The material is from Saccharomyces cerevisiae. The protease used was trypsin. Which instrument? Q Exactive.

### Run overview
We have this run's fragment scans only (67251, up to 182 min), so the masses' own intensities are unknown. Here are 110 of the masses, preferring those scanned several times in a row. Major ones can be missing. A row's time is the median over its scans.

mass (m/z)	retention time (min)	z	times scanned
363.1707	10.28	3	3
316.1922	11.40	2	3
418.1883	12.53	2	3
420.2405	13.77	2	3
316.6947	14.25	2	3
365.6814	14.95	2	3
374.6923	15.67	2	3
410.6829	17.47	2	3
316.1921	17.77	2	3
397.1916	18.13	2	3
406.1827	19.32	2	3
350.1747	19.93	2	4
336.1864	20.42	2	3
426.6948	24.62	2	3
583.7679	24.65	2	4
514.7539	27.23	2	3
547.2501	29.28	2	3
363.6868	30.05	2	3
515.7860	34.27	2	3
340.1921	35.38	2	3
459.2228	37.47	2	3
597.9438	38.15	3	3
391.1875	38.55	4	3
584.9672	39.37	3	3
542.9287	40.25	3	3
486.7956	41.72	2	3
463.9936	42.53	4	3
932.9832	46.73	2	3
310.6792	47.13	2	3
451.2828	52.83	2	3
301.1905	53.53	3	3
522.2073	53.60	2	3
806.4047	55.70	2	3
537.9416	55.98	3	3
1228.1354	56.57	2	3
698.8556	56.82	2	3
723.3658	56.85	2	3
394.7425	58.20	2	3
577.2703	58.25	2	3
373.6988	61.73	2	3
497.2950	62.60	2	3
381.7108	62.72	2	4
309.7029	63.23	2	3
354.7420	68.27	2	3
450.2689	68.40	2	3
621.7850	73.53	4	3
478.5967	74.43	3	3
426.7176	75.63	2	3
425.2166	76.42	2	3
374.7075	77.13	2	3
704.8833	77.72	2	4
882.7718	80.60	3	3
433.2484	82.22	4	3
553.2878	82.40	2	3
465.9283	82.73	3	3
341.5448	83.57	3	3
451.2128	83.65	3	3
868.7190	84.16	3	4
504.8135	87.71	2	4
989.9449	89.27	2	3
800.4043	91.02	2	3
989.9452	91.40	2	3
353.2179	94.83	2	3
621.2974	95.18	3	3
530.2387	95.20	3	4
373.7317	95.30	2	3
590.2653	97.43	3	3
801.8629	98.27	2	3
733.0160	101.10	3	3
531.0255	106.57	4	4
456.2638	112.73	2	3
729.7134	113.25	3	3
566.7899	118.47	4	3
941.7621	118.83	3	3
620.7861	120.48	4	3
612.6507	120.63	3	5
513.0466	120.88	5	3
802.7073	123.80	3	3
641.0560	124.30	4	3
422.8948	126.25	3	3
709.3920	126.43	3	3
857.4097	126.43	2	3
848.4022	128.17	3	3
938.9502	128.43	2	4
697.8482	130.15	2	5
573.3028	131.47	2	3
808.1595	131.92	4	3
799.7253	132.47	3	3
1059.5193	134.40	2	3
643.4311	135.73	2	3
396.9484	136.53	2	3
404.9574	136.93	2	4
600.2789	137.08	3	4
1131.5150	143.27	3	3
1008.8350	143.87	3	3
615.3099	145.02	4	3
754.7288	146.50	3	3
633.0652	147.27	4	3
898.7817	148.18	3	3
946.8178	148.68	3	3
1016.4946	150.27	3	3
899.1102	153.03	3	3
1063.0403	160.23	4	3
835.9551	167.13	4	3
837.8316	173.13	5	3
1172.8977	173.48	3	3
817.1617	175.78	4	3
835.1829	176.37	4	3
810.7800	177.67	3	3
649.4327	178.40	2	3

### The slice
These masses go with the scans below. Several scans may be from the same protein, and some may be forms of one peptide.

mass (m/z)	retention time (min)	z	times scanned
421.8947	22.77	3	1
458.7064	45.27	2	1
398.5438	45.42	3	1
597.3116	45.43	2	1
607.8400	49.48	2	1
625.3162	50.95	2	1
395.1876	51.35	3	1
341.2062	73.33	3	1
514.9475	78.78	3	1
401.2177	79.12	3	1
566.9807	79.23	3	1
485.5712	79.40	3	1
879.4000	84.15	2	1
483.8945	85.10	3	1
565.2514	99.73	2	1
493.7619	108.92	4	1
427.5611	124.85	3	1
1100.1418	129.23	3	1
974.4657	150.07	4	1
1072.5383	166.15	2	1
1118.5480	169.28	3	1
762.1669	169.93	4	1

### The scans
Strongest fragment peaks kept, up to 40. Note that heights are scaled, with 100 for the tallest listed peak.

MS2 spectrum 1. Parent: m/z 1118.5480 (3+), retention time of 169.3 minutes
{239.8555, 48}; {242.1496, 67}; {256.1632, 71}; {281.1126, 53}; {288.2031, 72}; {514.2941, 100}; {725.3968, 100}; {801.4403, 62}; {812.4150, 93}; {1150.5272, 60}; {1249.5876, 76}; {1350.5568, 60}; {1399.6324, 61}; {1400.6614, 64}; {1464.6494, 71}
Ion assignments:
y2 +IR: 288.2031
y4 +PE: 514.2941
y6 +PN: 725.3968
y7 +S: 812.4150
y11: 1350.5568
internal-LQ: 242.1496
Putative peptide: ASTWKPAEDYVLQLATLLQNC[Methylthio]M[Oxidation]SPNPEIR at M+3
Estimated confidence: 60%

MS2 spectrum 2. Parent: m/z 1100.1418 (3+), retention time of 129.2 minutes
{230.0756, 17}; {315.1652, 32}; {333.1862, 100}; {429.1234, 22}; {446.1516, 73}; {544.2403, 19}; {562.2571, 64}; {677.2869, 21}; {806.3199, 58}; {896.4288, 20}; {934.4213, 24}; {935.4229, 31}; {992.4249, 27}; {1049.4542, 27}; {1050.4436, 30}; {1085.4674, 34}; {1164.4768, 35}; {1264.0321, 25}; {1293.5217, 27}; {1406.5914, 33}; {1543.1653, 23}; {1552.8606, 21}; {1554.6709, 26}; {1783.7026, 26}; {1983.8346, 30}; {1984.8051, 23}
Ion assignments:
y3 +TGR: 333.1862
y5 +ND: 562.2571
y6 +D: 677.2869
y7 +E: 806.3199
y8 +K: 934.4213
y9 +D: 1049.4542
y10 +D: 1164.4768
y11 +E: 1293.5217
y12 +L: 1406.5914
y15 +DDF: 1783.7026
y17 +SI: 1983.8346
y17(2+): 992.4249
y19(2+) +SV: 1085.4674
y22(2+) +NNE: 1264.0321
y27(2+): 1543.1653
b3 +NVT: 315.1652
b5 +ND: 544.2403
internal-ND: 230.0756
internal-TNDD: 446.1516
Putative peptide: NVTNDDINNESVSIDDFLEDDKEDNDTGR
Estimated confidence: 99%

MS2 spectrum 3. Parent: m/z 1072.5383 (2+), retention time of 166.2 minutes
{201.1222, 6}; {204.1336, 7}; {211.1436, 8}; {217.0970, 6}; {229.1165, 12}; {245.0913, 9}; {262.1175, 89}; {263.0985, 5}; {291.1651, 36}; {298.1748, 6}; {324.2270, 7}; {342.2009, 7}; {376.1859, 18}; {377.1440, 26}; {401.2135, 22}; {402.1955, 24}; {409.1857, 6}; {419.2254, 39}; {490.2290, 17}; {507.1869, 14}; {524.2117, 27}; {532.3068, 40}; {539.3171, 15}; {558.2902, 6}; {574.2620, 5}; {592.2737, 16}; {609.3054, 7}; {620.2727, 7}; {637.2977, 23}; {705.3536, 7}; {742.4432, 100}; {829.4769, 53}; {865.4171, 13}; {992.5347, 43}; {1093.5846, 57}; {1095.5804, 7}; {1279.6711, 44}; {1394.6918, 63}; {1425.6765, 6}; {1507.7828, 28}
Ion assignments:
y2 +GK: 204.1336
y3 +S: 291.1651
y4 +Q: 419.2254
y5 +I: 532.3068
y7 +PI: 742.4432
y8 +S: 829.4769
y9 +Y: 992.5347
y10 +T: 1093.5846
y11 +W: 1279.6711
y12 +D: 1394.6918
y13 +L: 1507.7828
b2 +FN: 262.1175
b3 +F: 409.1857
b4 +D: 524.2117
b5 +L: 637.2977
y4-H2O: 401.2135
y4-NH3: 402.1955
b2-NH3: 245.0913
b4-NH3: 507.1869
b5-NH3: 620.2727
a5: 609.3054
internal-DL-CO: 201.1222
internal-PI: 211.1436
internal-DL: 229.1165
internal-SPI: 298.1748
internal-PII: 324.2270
internal-DLL: 342.2009
internal-FDL: 376.1859
internal-NFD: 377.1440
internal-NFDL: 490.2290
internal-PIIQS: 539.3171
Putative peptide: FNFDLLDWTYSPIIQSGK
Estimated confidence: 99%

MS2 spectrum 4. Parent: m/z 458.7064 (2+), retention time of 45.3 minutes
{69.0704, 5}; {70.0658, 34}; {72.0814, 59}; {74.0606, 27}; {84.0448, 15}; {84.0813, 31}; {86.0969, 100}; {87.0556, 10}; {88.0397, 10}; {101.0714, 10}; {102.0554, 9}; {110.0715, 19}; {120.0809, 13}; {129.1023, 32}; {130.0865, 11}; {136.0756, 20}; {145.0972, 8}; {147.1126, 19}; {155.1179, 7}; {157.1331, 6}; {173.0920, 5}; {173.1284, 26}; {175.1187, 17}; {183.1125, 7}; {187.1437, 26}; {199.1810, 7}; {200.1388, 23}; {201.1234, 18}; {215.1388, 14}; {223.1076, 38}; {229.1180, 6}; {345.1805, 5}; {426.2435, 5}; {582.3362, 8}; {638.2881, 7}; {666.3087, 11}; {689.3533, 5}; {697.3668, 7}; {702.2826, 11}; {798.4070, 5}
Ion assignments:
y1 +K: 147.1126
y5: 666.3087
y1-H2O: 129.1023
y1-NH3: 130.0865
a2: 223.1076
imm. E-H2O: 84.0448
imm. K-NH3: 84.0813
imm. D: 88.0397
imm. Q: 101.0714
imm. E: 102.0554
imm. F: 120.0809
imm. Y: 136.0756
Putative peptide: SYEDFQK
Estimated confidence: 90%

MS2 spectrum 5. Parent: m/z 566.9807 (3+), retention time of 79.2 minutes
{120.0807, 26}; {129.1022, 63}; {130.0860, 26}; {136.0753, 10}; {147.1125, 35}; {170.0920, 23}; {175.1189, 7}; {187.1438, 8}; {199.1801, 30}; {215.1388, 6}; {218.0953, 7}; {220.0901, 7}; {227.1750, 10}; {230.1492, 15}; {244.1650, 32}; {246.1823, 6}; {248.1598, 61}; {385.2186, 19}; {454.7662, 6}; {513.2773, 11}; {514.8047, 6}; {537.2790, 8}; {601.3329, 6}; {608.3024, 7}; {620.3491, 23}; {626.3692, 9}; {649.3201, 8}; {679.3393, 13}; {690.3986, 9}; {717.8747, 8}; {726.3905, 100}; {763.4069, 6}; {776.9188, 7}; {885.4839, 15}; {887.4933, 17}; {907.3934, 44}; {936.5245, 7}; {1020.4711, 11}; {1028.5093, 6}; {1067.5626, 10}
Ion assignments:
y1 +K: 147.1125
y2 +T: 248.1598
b3 +RLD: 385.2186
b4 +Q: 513.2773
b8(2+): 514.8047
b10(2+) +PN: 620.3491
b12(2+) +PD: 726.3905
b13(2+) +T: 776.9188
y1-H2O: 129.1022
y1-NH3: 130.0860
y2-H2O: 230.1492
y13-NH3(2+): 763.4069
b12-NH3(2+): 717.8747
imm. F: 120.0807
Putative peptide: RLDQIFVRPNPDTK
Estimated confidence: 99%

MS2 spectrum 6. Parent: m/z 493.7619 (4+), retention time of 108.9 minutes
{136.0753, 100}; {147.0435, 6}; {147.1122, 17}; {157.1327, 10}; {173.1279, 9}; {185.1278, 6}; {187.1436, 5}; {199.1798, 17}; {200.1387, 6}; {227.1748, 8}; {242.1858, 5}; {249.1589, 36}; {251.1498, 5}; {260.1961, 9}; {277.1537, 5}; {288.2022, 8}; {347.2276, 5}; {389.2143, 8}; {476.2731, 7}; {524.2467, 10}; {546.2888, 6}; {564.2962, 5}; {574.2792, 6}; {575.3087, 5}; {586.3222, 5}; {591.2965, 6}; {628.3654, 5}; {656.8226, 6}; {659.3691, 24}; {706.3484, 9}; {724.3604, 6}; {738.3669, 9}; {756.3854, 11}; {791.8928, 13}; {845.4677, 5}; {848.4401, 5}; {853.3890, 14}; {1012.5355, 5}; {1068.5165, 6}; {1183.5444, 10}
Ion assignments:
y1 +K: 147.1122
y2 +L: 260.1961
y3 +S: 347.2276
y4 +E: 476.2731
y5 +D: 591.2965
y6 +F: 738.3669
y7 +D: 853.3890
y9 +SK: 1068.5165
y10 +D: 1183.5444
y13(2+) +SLK: 756.3854
y14(2+) +A: 791.8928
y15(2+) +L: 848.4401
b2 +YL: 277.1537
y2-H2O: 242.1858
a2: 249.1589
internal-LA-CO: 157.1327
internal-LA: 185.1278
internal-LL-CO: 199.1798
internal-LL: 227.1748
imm. Y: 136.0753
Putative peptide: YLLASLKDSKDFDESLK
Estimated confidence: 99%

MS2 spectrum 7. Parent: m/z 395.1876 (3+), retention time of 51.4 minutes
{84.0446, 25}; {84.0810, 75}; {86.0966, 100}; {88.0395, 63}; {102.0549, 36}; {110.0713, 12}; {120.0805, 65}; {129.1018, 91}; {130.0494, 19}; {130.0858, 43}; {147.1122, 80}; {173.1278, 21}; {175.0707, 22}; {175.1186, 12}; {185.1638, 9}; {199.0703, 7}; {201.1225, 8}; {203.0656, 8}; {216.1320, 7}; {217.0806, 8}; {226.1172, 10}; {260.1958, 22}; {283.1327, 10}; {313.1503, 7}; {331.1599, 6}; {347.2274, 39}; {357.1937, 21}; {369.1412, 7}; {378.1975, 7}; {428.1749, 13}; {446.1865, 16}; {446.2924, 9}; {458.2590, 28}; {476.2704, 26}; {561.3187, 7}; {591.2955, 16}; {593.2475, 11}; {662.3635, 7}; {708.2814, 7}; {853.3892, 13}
Against scan 6, this peptide measures about 788.48 Da lighter. Shared peaks include scan 6's y1, y2, y3, y4, y5 and y7.
Ion assignments:
y1 +K: 147.1122
y2 +L: 260.1958
y3 +S: 347.2274
y4 +E: 476.2704
y5 +D: 591.2955
y7 +DF: 853.3892
b2 +DS: 203.0656
b3 +K: 331.1599
b4 +D: 446.1865
b6 +FD: 708.2814
y1-H2O: 129.1018
y1-NH3: 130.0858
y4-H2O: 458.2590
b3-H2O: 313.1503
b4-H2O: 428.1749
a1: 88.0395
a2: 175.0707
internal-SL-CO: 173.1278
internal-ES-H2O: 199.0703
internal-SL: 201.1225
internal-SK: 216.1320
internal-ES: 217.0806
imm. E-H2O: 84.0446
imm. K-NH3: 84.0810
imm. L/I: 86.0966
imm. E: 102.0549
imm. F: 120.0805
Putative peptide: DSKDFDESLK
Estimated confidence: 99%

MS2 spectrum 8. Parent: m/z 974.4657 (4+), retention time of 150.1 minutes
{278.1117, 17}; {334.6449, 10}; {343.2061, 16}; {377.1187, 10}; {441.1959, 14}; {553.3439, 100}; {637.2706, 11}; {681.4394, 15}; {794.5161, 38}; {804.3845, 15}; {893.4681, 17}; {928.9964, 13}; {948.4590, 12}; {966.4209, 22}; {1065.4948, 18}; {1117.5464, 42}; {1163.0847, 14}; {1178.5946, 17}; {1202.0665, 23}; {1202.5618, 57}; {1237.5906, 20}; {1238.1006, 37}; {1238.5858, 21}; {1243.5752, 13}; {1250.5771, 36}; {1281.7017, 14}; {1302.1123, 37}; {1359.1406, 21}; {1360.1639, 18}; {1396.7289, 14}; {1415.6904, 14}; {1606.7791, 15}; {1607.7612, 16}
Ion assignments:
y3 +APR: 343.2061
y5 +PI: 553.3439
y6 +K: 681.4394
y7 +I: 794.5161
y11: 1281.7017
y12 +D: 1396.7289
y15(2+) +FLE: 893.4681
y16(2+) +A: 928.9964
y21(2+): 1202.5618
y22(2+) +A: 1238.1006
y24(2+) +LE: 1359.1406
y25(2+) +L: 1415.6904
b5: 637.2706
b8 +ESI: 966.4209
b9 +V: 1065.4948
b10 +L: 1178.5946
internal-YN: 278.1117
Putative peptide: MVYNEESIVLLEASN[Deamidated]DDDAFLEDKDEDIKPIAPR
Estimated confidence: 35%
Not ruled out: MVYNEESIVLLEASNDDDAFLEDKDEDIKPIAPR at M+1 (confidence 15%)

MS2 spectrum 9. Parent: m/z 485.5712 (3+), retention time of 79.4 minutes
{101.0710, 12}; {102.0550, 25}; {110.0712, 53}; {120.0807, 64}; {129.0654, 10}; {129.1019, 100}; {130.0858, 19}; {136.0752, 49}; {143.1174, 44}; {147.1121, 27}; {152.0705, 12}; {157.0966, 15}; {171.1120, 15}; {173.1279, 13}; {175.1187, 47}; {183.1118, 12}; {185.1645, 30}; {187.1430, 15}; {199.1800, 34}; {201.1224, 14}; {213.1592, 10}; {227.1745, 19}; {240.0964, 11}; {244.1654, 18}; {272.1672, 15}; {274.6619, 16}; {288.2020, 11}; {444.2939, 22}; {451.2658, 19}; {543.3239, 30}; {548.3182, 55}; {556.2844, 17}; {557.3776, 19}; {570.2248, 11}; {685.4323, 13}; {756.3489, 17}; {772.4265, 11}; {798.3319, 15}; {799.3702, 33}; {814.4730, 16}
Ion assignments:
y1 +R: 175.1187
y2 +L: 288.2020
y3 +Y: 451.2658
y4 +P: 548.3182
y4(2+): 274.6619
imm. E: 102.0550
imm. Y: 136.0752
Putative peptide: KMSSELDDPYLR at M+1
Estimated confidence: 85%

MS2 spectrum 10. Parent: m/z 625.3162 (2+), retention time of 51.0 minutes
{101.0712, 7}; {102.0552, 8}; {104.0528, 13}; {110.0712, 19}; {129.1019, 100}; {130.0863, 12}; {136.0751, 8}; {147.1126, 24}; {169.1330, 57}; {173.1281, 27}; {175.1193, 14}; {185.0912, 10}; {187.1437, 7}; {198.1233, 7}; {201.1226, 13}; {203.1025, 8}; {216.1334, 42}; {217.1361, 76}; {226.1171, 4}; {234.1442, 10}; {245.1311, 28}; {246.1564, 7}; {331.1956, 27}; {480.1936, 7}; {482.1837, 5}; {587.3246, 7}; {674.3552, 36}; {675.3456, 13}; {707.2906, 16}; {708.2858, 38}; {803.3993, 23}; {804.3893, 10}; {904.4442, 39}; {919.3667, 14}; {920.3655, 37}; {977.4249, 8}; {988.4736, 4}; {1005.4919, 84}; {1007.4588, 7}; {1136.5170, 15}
Ion assignments:
y1 +R: 175.1193
y2 +A: 246.1564
y5 +NNL: 587.3246
y6 +S: 674.3552
y7 +E: 803.3993
y8 +T: 904.4442
y9 +T: 1005.4919
b2 +IM: 245.1311
y9-NH3: 988.4736
a2: 217.1361
imm. E: 102.0552
imm. M: 104.0528
Putative peptide: IMTTESNNLAR
Estimated confidence: 99%

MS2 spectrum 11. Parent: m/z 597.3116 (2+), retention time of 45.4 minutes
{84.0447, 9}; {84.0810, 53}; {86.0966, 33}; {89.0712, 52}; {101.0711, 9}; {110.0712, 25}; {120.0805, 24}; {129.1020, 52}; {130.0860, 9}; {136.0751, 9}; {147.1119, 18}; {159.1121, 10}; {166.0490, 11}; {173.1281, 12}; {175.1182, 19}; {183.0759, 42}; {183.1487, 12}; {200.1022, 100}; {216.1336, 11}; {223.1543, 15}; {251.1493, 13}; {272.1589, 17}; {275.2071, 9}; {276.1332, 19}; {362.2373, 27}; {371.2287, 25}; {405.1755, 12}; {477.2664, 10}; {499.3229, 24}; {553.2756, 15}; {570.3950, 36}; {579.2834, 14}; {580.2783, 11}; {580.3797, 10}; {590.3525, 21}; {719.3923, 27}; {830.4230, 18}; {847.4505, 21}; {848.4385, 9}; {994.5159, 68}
Ion assignments:
y1 +K: 147.1119
y2 +K: 275.2071
y3 +S: 362.2373
y4 +D: 477.2664
y5 +L: 590.3525
y6 +E: 719.3923
y7 +Q: 847.4505
y8 +F: 994.5159
b2 +AQ: 200.1022
y1-H2O: 129.1020
y1-NH3: 130.0860
y7-NH3: 830.4230
y9-NH3(2+): 553.2756
b2-NH3: 183.0759
internal-SK: 216.1336
internal-QF: 276.1332
internal-FQE: 405.1755
imm. E-H2O: 84.0447
imm. K-NH3: 84.0810
imm. L/I: 86.0966
imm. Q: 101.0711
imm. F: 120.0805
Putative peptide: AQFQELDSKK
Estimated confidence: 99%

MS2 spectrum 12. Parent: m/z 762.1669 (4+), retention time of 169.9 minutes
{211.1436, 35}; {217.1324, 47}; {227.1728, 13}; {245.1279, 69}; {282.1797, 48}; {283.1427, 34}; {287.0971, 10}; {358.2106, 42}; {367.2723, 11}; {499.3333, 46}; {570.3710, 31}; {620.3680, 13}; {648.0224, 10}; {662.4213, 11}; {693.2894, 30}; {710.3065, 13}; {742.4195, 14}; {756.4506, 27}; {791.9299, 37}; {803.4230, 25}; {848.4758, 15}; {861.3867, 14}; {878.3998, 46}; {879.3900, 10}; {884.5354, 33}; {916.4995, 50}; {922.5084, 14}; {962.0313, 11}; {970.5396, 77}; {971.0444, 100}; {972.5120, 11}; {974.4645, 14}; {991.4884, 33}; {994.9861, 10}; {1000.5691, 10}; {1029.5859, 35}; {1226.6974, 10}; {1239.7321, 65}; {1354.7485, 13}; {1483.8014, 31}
Ion assignments:
y4: 499.3333
y5 +A: 570.3710
y6 +W: 756.4506
y7 +K: 884.5354
y10 +LND: 1226.6974
y11 +Q: 1354.7485
y12 +E: 1483.8014
y13(2+) +V: 791.9299
y14(2+) +L: 848.4758
y16(2+) +PF: 970.5396
b6: 710.3065
b8 +PA: 878.3998
b9 +L: 991.4884
y16-NH3(2+): 962.0313
b6-NH3: 693.2894
b8-NH3: 861.3867
b9-NH3: 974.4645
a2: 283.1427
internal-LP: 211.1436
internal-PF-CO: 217.1324
internal-LI: 227.1728
internal-PF: 245.1279
internal-LPA: 282.1797
internal-NDG: 287.0971
internal-IPF: 358.2106
y16(2+) isotope: 971.0444
Putative peptide: YFNDGLPALIPFLVEQLNDKWAPVRK at M+2
Estimated confidence: 99%

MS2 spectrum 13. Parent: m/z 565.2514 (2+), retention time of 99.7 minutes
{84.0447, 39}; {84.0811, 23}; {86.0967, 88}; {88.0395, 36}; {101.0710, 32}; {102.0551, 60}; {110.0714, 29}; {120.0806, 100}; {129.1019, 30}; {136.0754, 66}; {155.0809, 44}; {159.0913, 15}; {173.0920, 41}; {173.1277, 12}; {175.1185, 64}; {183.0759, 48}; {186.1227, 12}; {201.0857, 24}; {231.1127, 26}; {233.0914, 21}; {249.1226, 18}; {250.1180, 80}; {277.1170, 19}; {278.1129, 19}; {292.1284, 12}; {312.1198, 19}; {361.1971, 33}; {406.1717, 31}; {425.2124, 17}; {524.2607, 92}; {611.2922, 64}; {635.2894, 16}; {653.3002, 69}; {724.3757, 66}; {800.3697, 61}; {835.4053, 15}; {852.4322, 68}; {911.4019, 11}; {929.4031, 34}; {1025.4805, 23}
Ion assignments:
y1 +R: 175.1185
y2 +W: 361.1971
y3 +Y: 524.2607
y4 +E: 653.3002
y5 +F: 800.3697
y6 +E: 929.4031
b2 +EA: 201.0857
y4-H2O: 635.2894
y6-H2O: 911.4019
b2-H2O: 183.0759
b3-H2O: 312.1198
a1: 102.0551
a2: 173.0920
internal-EF-CO: 249.1226
internal-EF: 277.1170
imm. E-H2O: 84.0447
imm. F: 120.0806
imm. Y: 136.0754
imm. W: 159.0913
Putative peptide: EAEFEYWR
Estimated confidence: 99%

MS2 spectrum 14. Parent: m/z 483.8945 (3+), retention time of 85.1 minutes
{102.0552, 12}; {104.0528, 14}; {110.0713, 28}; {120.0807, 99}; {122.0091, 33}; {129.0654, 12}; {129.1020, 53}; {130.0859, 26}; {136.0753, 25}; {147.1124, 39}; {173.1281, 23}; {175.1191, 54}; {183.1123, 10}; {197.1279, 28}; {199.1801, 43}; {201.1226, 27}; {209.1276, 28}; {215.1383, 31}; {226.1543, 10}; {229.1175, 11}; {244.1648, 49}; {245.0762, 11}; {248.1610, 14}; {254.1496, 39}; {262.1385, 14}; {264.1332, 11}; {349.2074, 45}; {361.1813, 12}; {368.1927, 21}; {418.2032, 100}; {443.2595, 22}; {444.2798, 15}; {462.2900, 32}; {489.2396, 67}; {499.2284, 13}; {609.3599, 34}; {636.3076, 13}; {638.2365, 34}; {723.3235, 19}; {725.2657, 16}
Ion assignments: no ion series assigned
Putative peptide: no confident match

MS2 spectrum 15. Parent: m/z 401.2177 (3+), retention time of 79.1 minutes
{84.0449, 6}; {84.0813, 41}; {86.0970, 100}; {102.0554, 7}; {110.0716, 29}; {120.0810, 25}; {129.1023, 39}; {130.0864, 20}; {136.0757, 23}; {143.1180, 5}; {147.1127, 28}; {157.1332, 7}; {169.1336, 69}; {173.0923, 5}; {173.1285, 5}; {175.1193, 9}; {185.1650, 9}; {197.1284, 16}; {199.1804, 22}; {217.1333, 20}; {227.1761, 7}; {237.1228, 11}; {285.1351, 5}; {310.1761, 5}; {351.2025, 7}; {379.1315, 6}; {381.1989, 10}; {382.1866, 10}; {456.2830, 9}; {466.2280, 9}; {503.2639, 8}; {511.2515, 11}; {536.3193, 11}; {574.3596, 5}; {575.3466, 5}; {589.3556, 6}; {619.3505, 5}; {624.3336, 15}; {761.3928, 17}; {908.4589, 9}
Ion assignments:
y1 +K: 147.1127
y2 +Y: 310.1761
y4 +NS: 511.2515
y5 +I: 624.3336
y6 +H: 761.3928
y6(2+): 381.1989
y7 +F: 908.4589
y8(2+) +P: 503.2639
b2 +PV: 197.1284
y1-H2O: 129.1023
y1-NH3: 130.0864
a2: 169.1336
internal-FH: 285.1351
internal-PFH: 382.1866
imm. K-NH3: 84.0813
imm. L/I: 86.0970
imm. H: 110.0716
imm. F: 120.0810
imm. Y: 136.0757
Putative peptide: PVPFHINSYK
Estimated confidence: 99%

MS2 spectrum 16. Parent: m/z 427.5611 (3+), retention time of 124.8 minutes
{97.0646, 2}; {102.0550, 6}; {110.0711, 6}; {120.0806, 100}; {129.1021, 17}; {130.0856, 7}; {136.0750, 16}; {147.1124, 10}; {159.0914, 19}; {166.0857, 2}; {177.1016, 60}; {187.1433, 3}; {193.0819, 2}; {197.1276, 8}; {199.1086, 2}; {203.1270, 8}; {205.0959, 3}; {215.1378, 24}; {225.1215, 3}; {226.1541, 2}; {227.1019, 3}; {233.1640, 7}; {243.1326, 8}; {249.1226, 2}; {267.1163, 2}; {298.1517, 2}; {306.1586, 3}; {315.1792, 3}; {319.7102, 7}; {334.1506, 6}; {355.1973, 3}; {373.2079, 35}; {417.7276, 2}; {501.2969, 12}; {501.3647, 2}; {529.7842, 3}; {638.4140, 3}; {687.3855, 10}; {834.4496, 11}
Ion assignments:
y1 +K: 147.1124
y3 +PE: 373.2079
y4 +K: 501.2969
y5 +W: 687.3855
y6 +F: 834.4496
y6(2+): 417.7276
b2 +GF: 205.0959
y1-H2O: 129.1021
y1-NH3: 130.0856
y3-H2O: 355.1973
y8-H2O(2+): 529.7842
a2: 177.1016
internal-PE-CO: 199.1086
internal-EL-CO: 215.1378
internal-EL-H2O: 225.1215
internal-KP: 226.1541
internal-PE: 227.1019
internal-EL: 243.1326
internal-WK: 315.1792
imm. E: 102.0550
imm. F: 120.0806
imm. W: 159.0914
Putative peptide: GFELFWKPEK
Estimated confidence: 99%

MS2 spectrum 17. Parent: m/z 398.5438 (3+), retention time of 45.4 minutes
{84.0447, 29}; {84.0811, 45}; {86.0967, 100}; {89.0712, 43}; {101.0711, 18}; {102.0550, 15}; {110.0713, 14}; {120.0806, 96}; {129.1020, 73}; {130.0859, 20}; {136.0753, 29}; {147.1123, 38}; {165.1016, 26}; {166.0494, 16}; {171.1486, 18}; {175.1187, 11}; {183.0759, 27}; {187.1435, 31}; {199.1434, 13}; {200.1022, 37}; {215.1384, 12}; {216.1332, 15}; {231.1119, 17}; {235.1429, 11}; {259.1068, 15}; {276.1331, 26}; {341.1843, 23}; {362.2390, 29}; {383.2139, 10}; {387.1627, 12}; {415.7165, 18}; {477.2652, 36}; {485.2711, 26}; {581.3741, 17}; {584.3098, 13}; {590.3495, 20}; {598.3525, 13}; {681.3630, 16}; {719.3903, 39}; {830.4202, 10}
The same neutral mass as scan 11, in a different charge state and at about the same time. The peaks in common include scan 11's b2, y1, y3, y4, y5 and y6.
Ion assignments:
y1 +K: 147.1123
y3 +SK: 362.2390
y4 +D: 477.2652
y5 +L: 590.3495
y6 +E: 719.3903
b2 +AQ: 200.1022
y1-H2O: 129.1020
y1-NH3: 130.0859
y7-NH3: 830.4202
y7-NH3(2+): 415.7165
b2-NH3: 183.0759
internal-SK: 216.1332
internal-QF: 276.1331
imm. E-H2O: 84.0447
imm. K-NH3: 84.0811
imm. L/I: 86.0967
imm. Q: 101.0711
imm. E: 102.0550
imm. F: 120.0806
Putative peptide: AQFQELDSKK
Estimated confidence: 99%

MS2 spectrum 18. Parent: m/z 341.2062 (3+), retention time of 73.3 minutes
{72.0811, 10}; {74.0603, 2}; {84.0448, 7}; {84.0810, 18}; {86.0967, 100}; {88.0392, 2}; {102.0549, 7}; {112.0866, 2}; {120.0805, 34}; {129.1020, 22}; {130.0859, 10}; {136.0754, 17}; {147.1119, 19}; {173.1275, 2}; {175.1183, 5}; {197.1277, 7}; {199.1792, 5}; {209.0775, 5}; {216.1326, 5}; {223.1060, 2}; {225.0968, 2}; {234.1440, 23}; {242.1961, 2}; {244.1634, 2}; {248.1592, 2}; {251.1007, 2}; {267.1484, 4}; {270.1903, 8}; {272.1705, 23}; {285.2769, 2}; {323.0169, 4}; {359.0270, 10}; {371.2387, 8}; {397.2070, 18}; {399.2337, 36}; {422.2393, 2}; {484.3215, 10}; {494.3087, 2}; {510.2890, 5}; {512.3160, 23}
Ion assignments:
y1 +K: 147.1119
y1(2+): 74.0603
y2 +S: 234.1440
y3 +Y: 397.2070
y4 +L: 510.2890
b2 +RI: 270.1903
b3 +E: 399.2337
b4 +L: 512.3160
y1-H2O: 129.1020
y1-NH3: 130.0859
y2-H2O: 216.1326
b4-H2O: 494.3087
a2: 242.1961
a3: 371.2387
a4: 484.3215
internal-YS-CO: 223.1060
internal-YS: 251.1007
imm. E-H2O: 84.0448
imm. K-NH3: 84.0810
imm. L/I: 86.0967
imm. E: 102.0549
imm. R-NH3: 112.0866
imm. Y: 136.0754
Putative peptide: RIELLYSK
Estimated confidence: 99%

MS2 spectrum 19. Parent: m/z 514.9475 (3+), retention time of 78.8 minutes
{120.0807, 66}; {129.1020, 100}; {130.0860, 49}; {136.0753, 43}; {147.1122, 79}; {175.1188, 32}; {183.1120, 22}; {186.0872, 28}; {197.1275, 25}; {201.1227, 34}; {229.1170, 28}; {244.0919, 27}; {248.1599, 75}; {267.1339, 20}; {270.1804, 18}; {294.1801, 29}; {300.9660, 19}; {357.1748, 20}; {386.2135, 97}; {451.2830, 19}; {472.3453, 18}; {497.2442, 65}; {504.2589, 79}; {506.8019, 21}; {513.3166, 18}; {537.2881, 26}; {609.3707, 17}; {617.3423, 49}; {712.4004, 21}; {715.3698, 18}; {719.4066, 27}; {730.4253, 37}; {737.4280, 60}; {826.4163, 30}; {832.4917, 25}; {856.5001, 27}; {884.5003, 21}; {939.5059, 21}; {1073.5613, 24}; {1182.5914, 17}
Compared with scan 5, this peptide measures about 156.10 Da lighter. Shared peaks include that scan's y1 and y2. Shifted by that mass: that scan's b3 to 229.1170 (b2 here), b4 to 357.1748 (b3 here).
Ion assignments:
y1 +K: 147.1122
y2 +T: 248.1599
y9: 1073.5613
y9(2+): 537.2881
y12(2+) +DQI: 715.3698
b2 +LD: 229.1170
b3 +Q: 357.1748
y1-H2O: 129.1020
y1-NH3: 130.0860
a2: 201.1227
imm. F: 120.0807
Putative peptide: LDQIFVRPNPDTK
Estimated confidence: 99%

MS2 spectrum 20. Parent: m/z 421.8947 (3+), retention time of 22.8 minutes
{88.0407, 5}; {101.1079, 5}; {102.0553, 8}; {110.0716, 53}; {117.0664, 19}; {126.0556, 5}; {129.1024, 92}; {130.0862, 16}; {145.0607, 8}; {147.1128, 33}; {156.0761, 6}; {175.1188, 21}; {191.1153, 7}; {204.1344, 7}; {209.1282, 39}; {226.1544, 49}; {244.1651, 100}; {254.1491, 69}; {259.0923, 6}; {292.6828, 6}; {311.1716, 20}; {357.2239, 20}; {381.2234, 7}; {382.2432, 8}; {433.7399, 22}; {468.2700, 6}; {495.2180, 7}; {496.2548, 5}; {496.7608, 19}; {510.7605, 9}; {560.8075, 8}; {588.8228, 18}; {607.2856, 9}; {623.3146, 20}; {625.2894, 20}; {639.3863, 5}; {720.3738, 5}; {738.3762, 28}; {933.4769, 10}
Ion assignments: no ion series assigned
Putative peptide: no peptide assigned

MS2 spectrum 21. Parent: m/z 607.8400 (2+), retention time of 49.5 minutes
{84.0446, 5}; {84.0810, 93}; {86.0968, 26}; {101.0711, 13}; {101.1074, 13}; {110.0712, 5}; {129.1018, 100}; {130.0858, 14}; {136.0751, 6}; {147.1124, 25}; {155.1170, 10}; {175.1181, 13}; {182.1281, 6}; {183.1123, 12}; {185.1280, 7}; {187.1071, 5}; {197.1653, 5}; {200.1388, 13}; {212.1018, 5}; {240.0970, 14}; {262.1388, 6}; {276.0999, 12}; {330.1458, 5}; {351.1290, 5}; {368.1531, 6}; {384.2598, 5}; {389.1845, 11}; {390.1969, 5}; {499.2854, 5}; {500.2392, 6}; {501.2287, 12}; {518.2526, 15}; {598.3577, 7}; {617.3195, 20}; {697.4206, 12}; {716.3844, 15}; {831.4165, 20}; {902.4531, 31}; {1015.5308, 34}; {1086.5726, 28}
Ion assignments:
y1 +K: 147.1124
y2 +D: 262.1388
y3 +Q: 390.1969
y4 +Q: 518.2526
y5 +V: 617.3195
y6 +V: 716.3844
y7 +D: 831.4165
y8 +A: 902.4531
y9 +L: 1015.5308
y10 +A: 1086.5726
b2 +KA: 200.1388
b4 +LA: 384.2598
b5 +D: 499.2854
b6 +V: 598.3577
b7 +V: 697.4206
y1-H2O: 129.1018
y1-NH3: 130.0858
y4-H2O: 500.2392
y4-NH3: 501.2287
b2-H2O: 182.1281
b2-NH3: 183.1123
a1: 101.1074
internal-AL: 185.1280
imm. Q-NH3: 84.0446
imm. K-NH3: 84.0810
imm. L/I: 86.0968
imm. Q: 101.0711
Putative peptide: KALADVVQQDK
Estimated confidence: 99%

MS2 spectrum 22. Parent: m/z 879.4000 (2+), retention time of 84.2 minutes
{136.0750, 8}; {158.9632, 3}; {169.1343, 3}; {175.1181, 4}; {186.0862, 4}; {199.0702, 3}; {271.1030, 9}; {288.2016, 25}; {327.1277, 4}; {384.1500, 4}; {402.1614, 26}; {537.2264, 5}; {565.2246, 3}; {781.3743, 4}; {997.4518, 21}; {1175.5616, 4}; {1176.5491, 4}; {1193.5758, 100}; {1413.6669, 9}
Ion assignments:
y1 +R: 175.1181
y2 +I: 288.2016
y6: 781.3743
y8 +SE: 997.4518
y10 +PV: 1193.5758
y12 +GY: 1413.6669
b4: 402.1614
b5 +Y: 565.2246
y10-H2O: 1175.5616
y10-NH3: 1176.5491
b2-H2O: 199.0702
b3-H2O: 327.1277
b4-H2O: 384.1500
a5: 537.2264
internal-QG: 186.0862
imm. Y: 136.0750
Putative peptide: DTQGYPVSETNYDIR
Estimated confidence: 99%

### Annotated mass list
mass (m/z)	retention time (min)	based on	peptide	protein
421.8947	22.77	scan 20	unlabelled	-
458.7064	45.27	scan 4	SYEDFQK	CCP1
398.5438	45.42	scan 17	AQFQELDSKK	RPN9
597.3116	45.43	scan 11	AQFQELDSKK	RPN9
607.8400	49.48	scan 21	KALADVVQQDK	SPT16
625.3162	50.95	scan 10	IMTTESNNLAR	COG8
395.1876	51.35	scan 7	DSKDFDESLK	RPN9
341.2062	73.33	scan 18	RIELLYSK	SPT16
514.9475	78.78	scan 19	LDQIFVRPNPDTK	SPT16
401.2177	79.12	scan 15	PVPFHINSYK	SPT16
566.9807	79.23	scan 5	RLDQIFVRPNPDTK	SPT16
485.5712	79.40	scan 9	KMSSELDDPYLR at M+1	SEA4
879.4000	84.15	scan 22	DTQGYPVSETNYDIR	SEA4
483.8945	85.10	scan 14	unlabelled	-
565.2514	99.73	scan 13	EAEFEYWR	UIP3
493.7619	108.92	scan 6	YLLASLKDSKDFDESLK	RPN9
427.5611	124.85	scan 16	GFELFWKPEK	SEA4
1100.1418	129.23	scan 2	NVTNDDINNESVSIDDFLEDDKEDNDTGR	COG8
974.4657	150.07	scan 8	MVYNEESIVLLEASN[Deamidated]DDDAFLEDKDEDIKPIAPR (only a guess)	KAP104, if the peptide is right
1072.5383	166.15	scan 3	FNFDLLDWTYSPIIQSGK	SPT16
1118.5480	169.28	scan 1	ASTWKPAEDYVLQLATLLQNC[Methylthio]M[Oxidation]SPNPEIR at M+3 (uncertain)	KAP104, if the peptide is right
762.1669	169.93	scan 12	YFNDGLPALIPFLVEQLNDKWAPVRK at M+2	KAP104

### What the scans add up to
- Scans 2 and 10: 2 peptides of Conserved oligomeric Golgi complex subunit 8 (COG8, Q04632). These scans cover residues 115-154 of its 607 residues.
- Scans 3, 5, 15, 18, 19 and 21: 6 peptides of FACT complex subunit SPT16 (SPT16, P32558). These scans cover residues 14-21, 248-265, 570-579, 658-668 and 679-692 of its 1035 residues.
- Scans 6, 7, 11 and 17: 3 peptides of 26S proteasome regulatory subunit RPN9 (RPN9, Q04062). These scans cover residues 81-97 and 104-113 of its 393 residues.
- Scans 9, 16 and 22: 3 peptides of SEH-associated protein 4 (SEA4, P38164). These scans cover residues 129-143, 492-501 and 718-729 of its 1038 residues.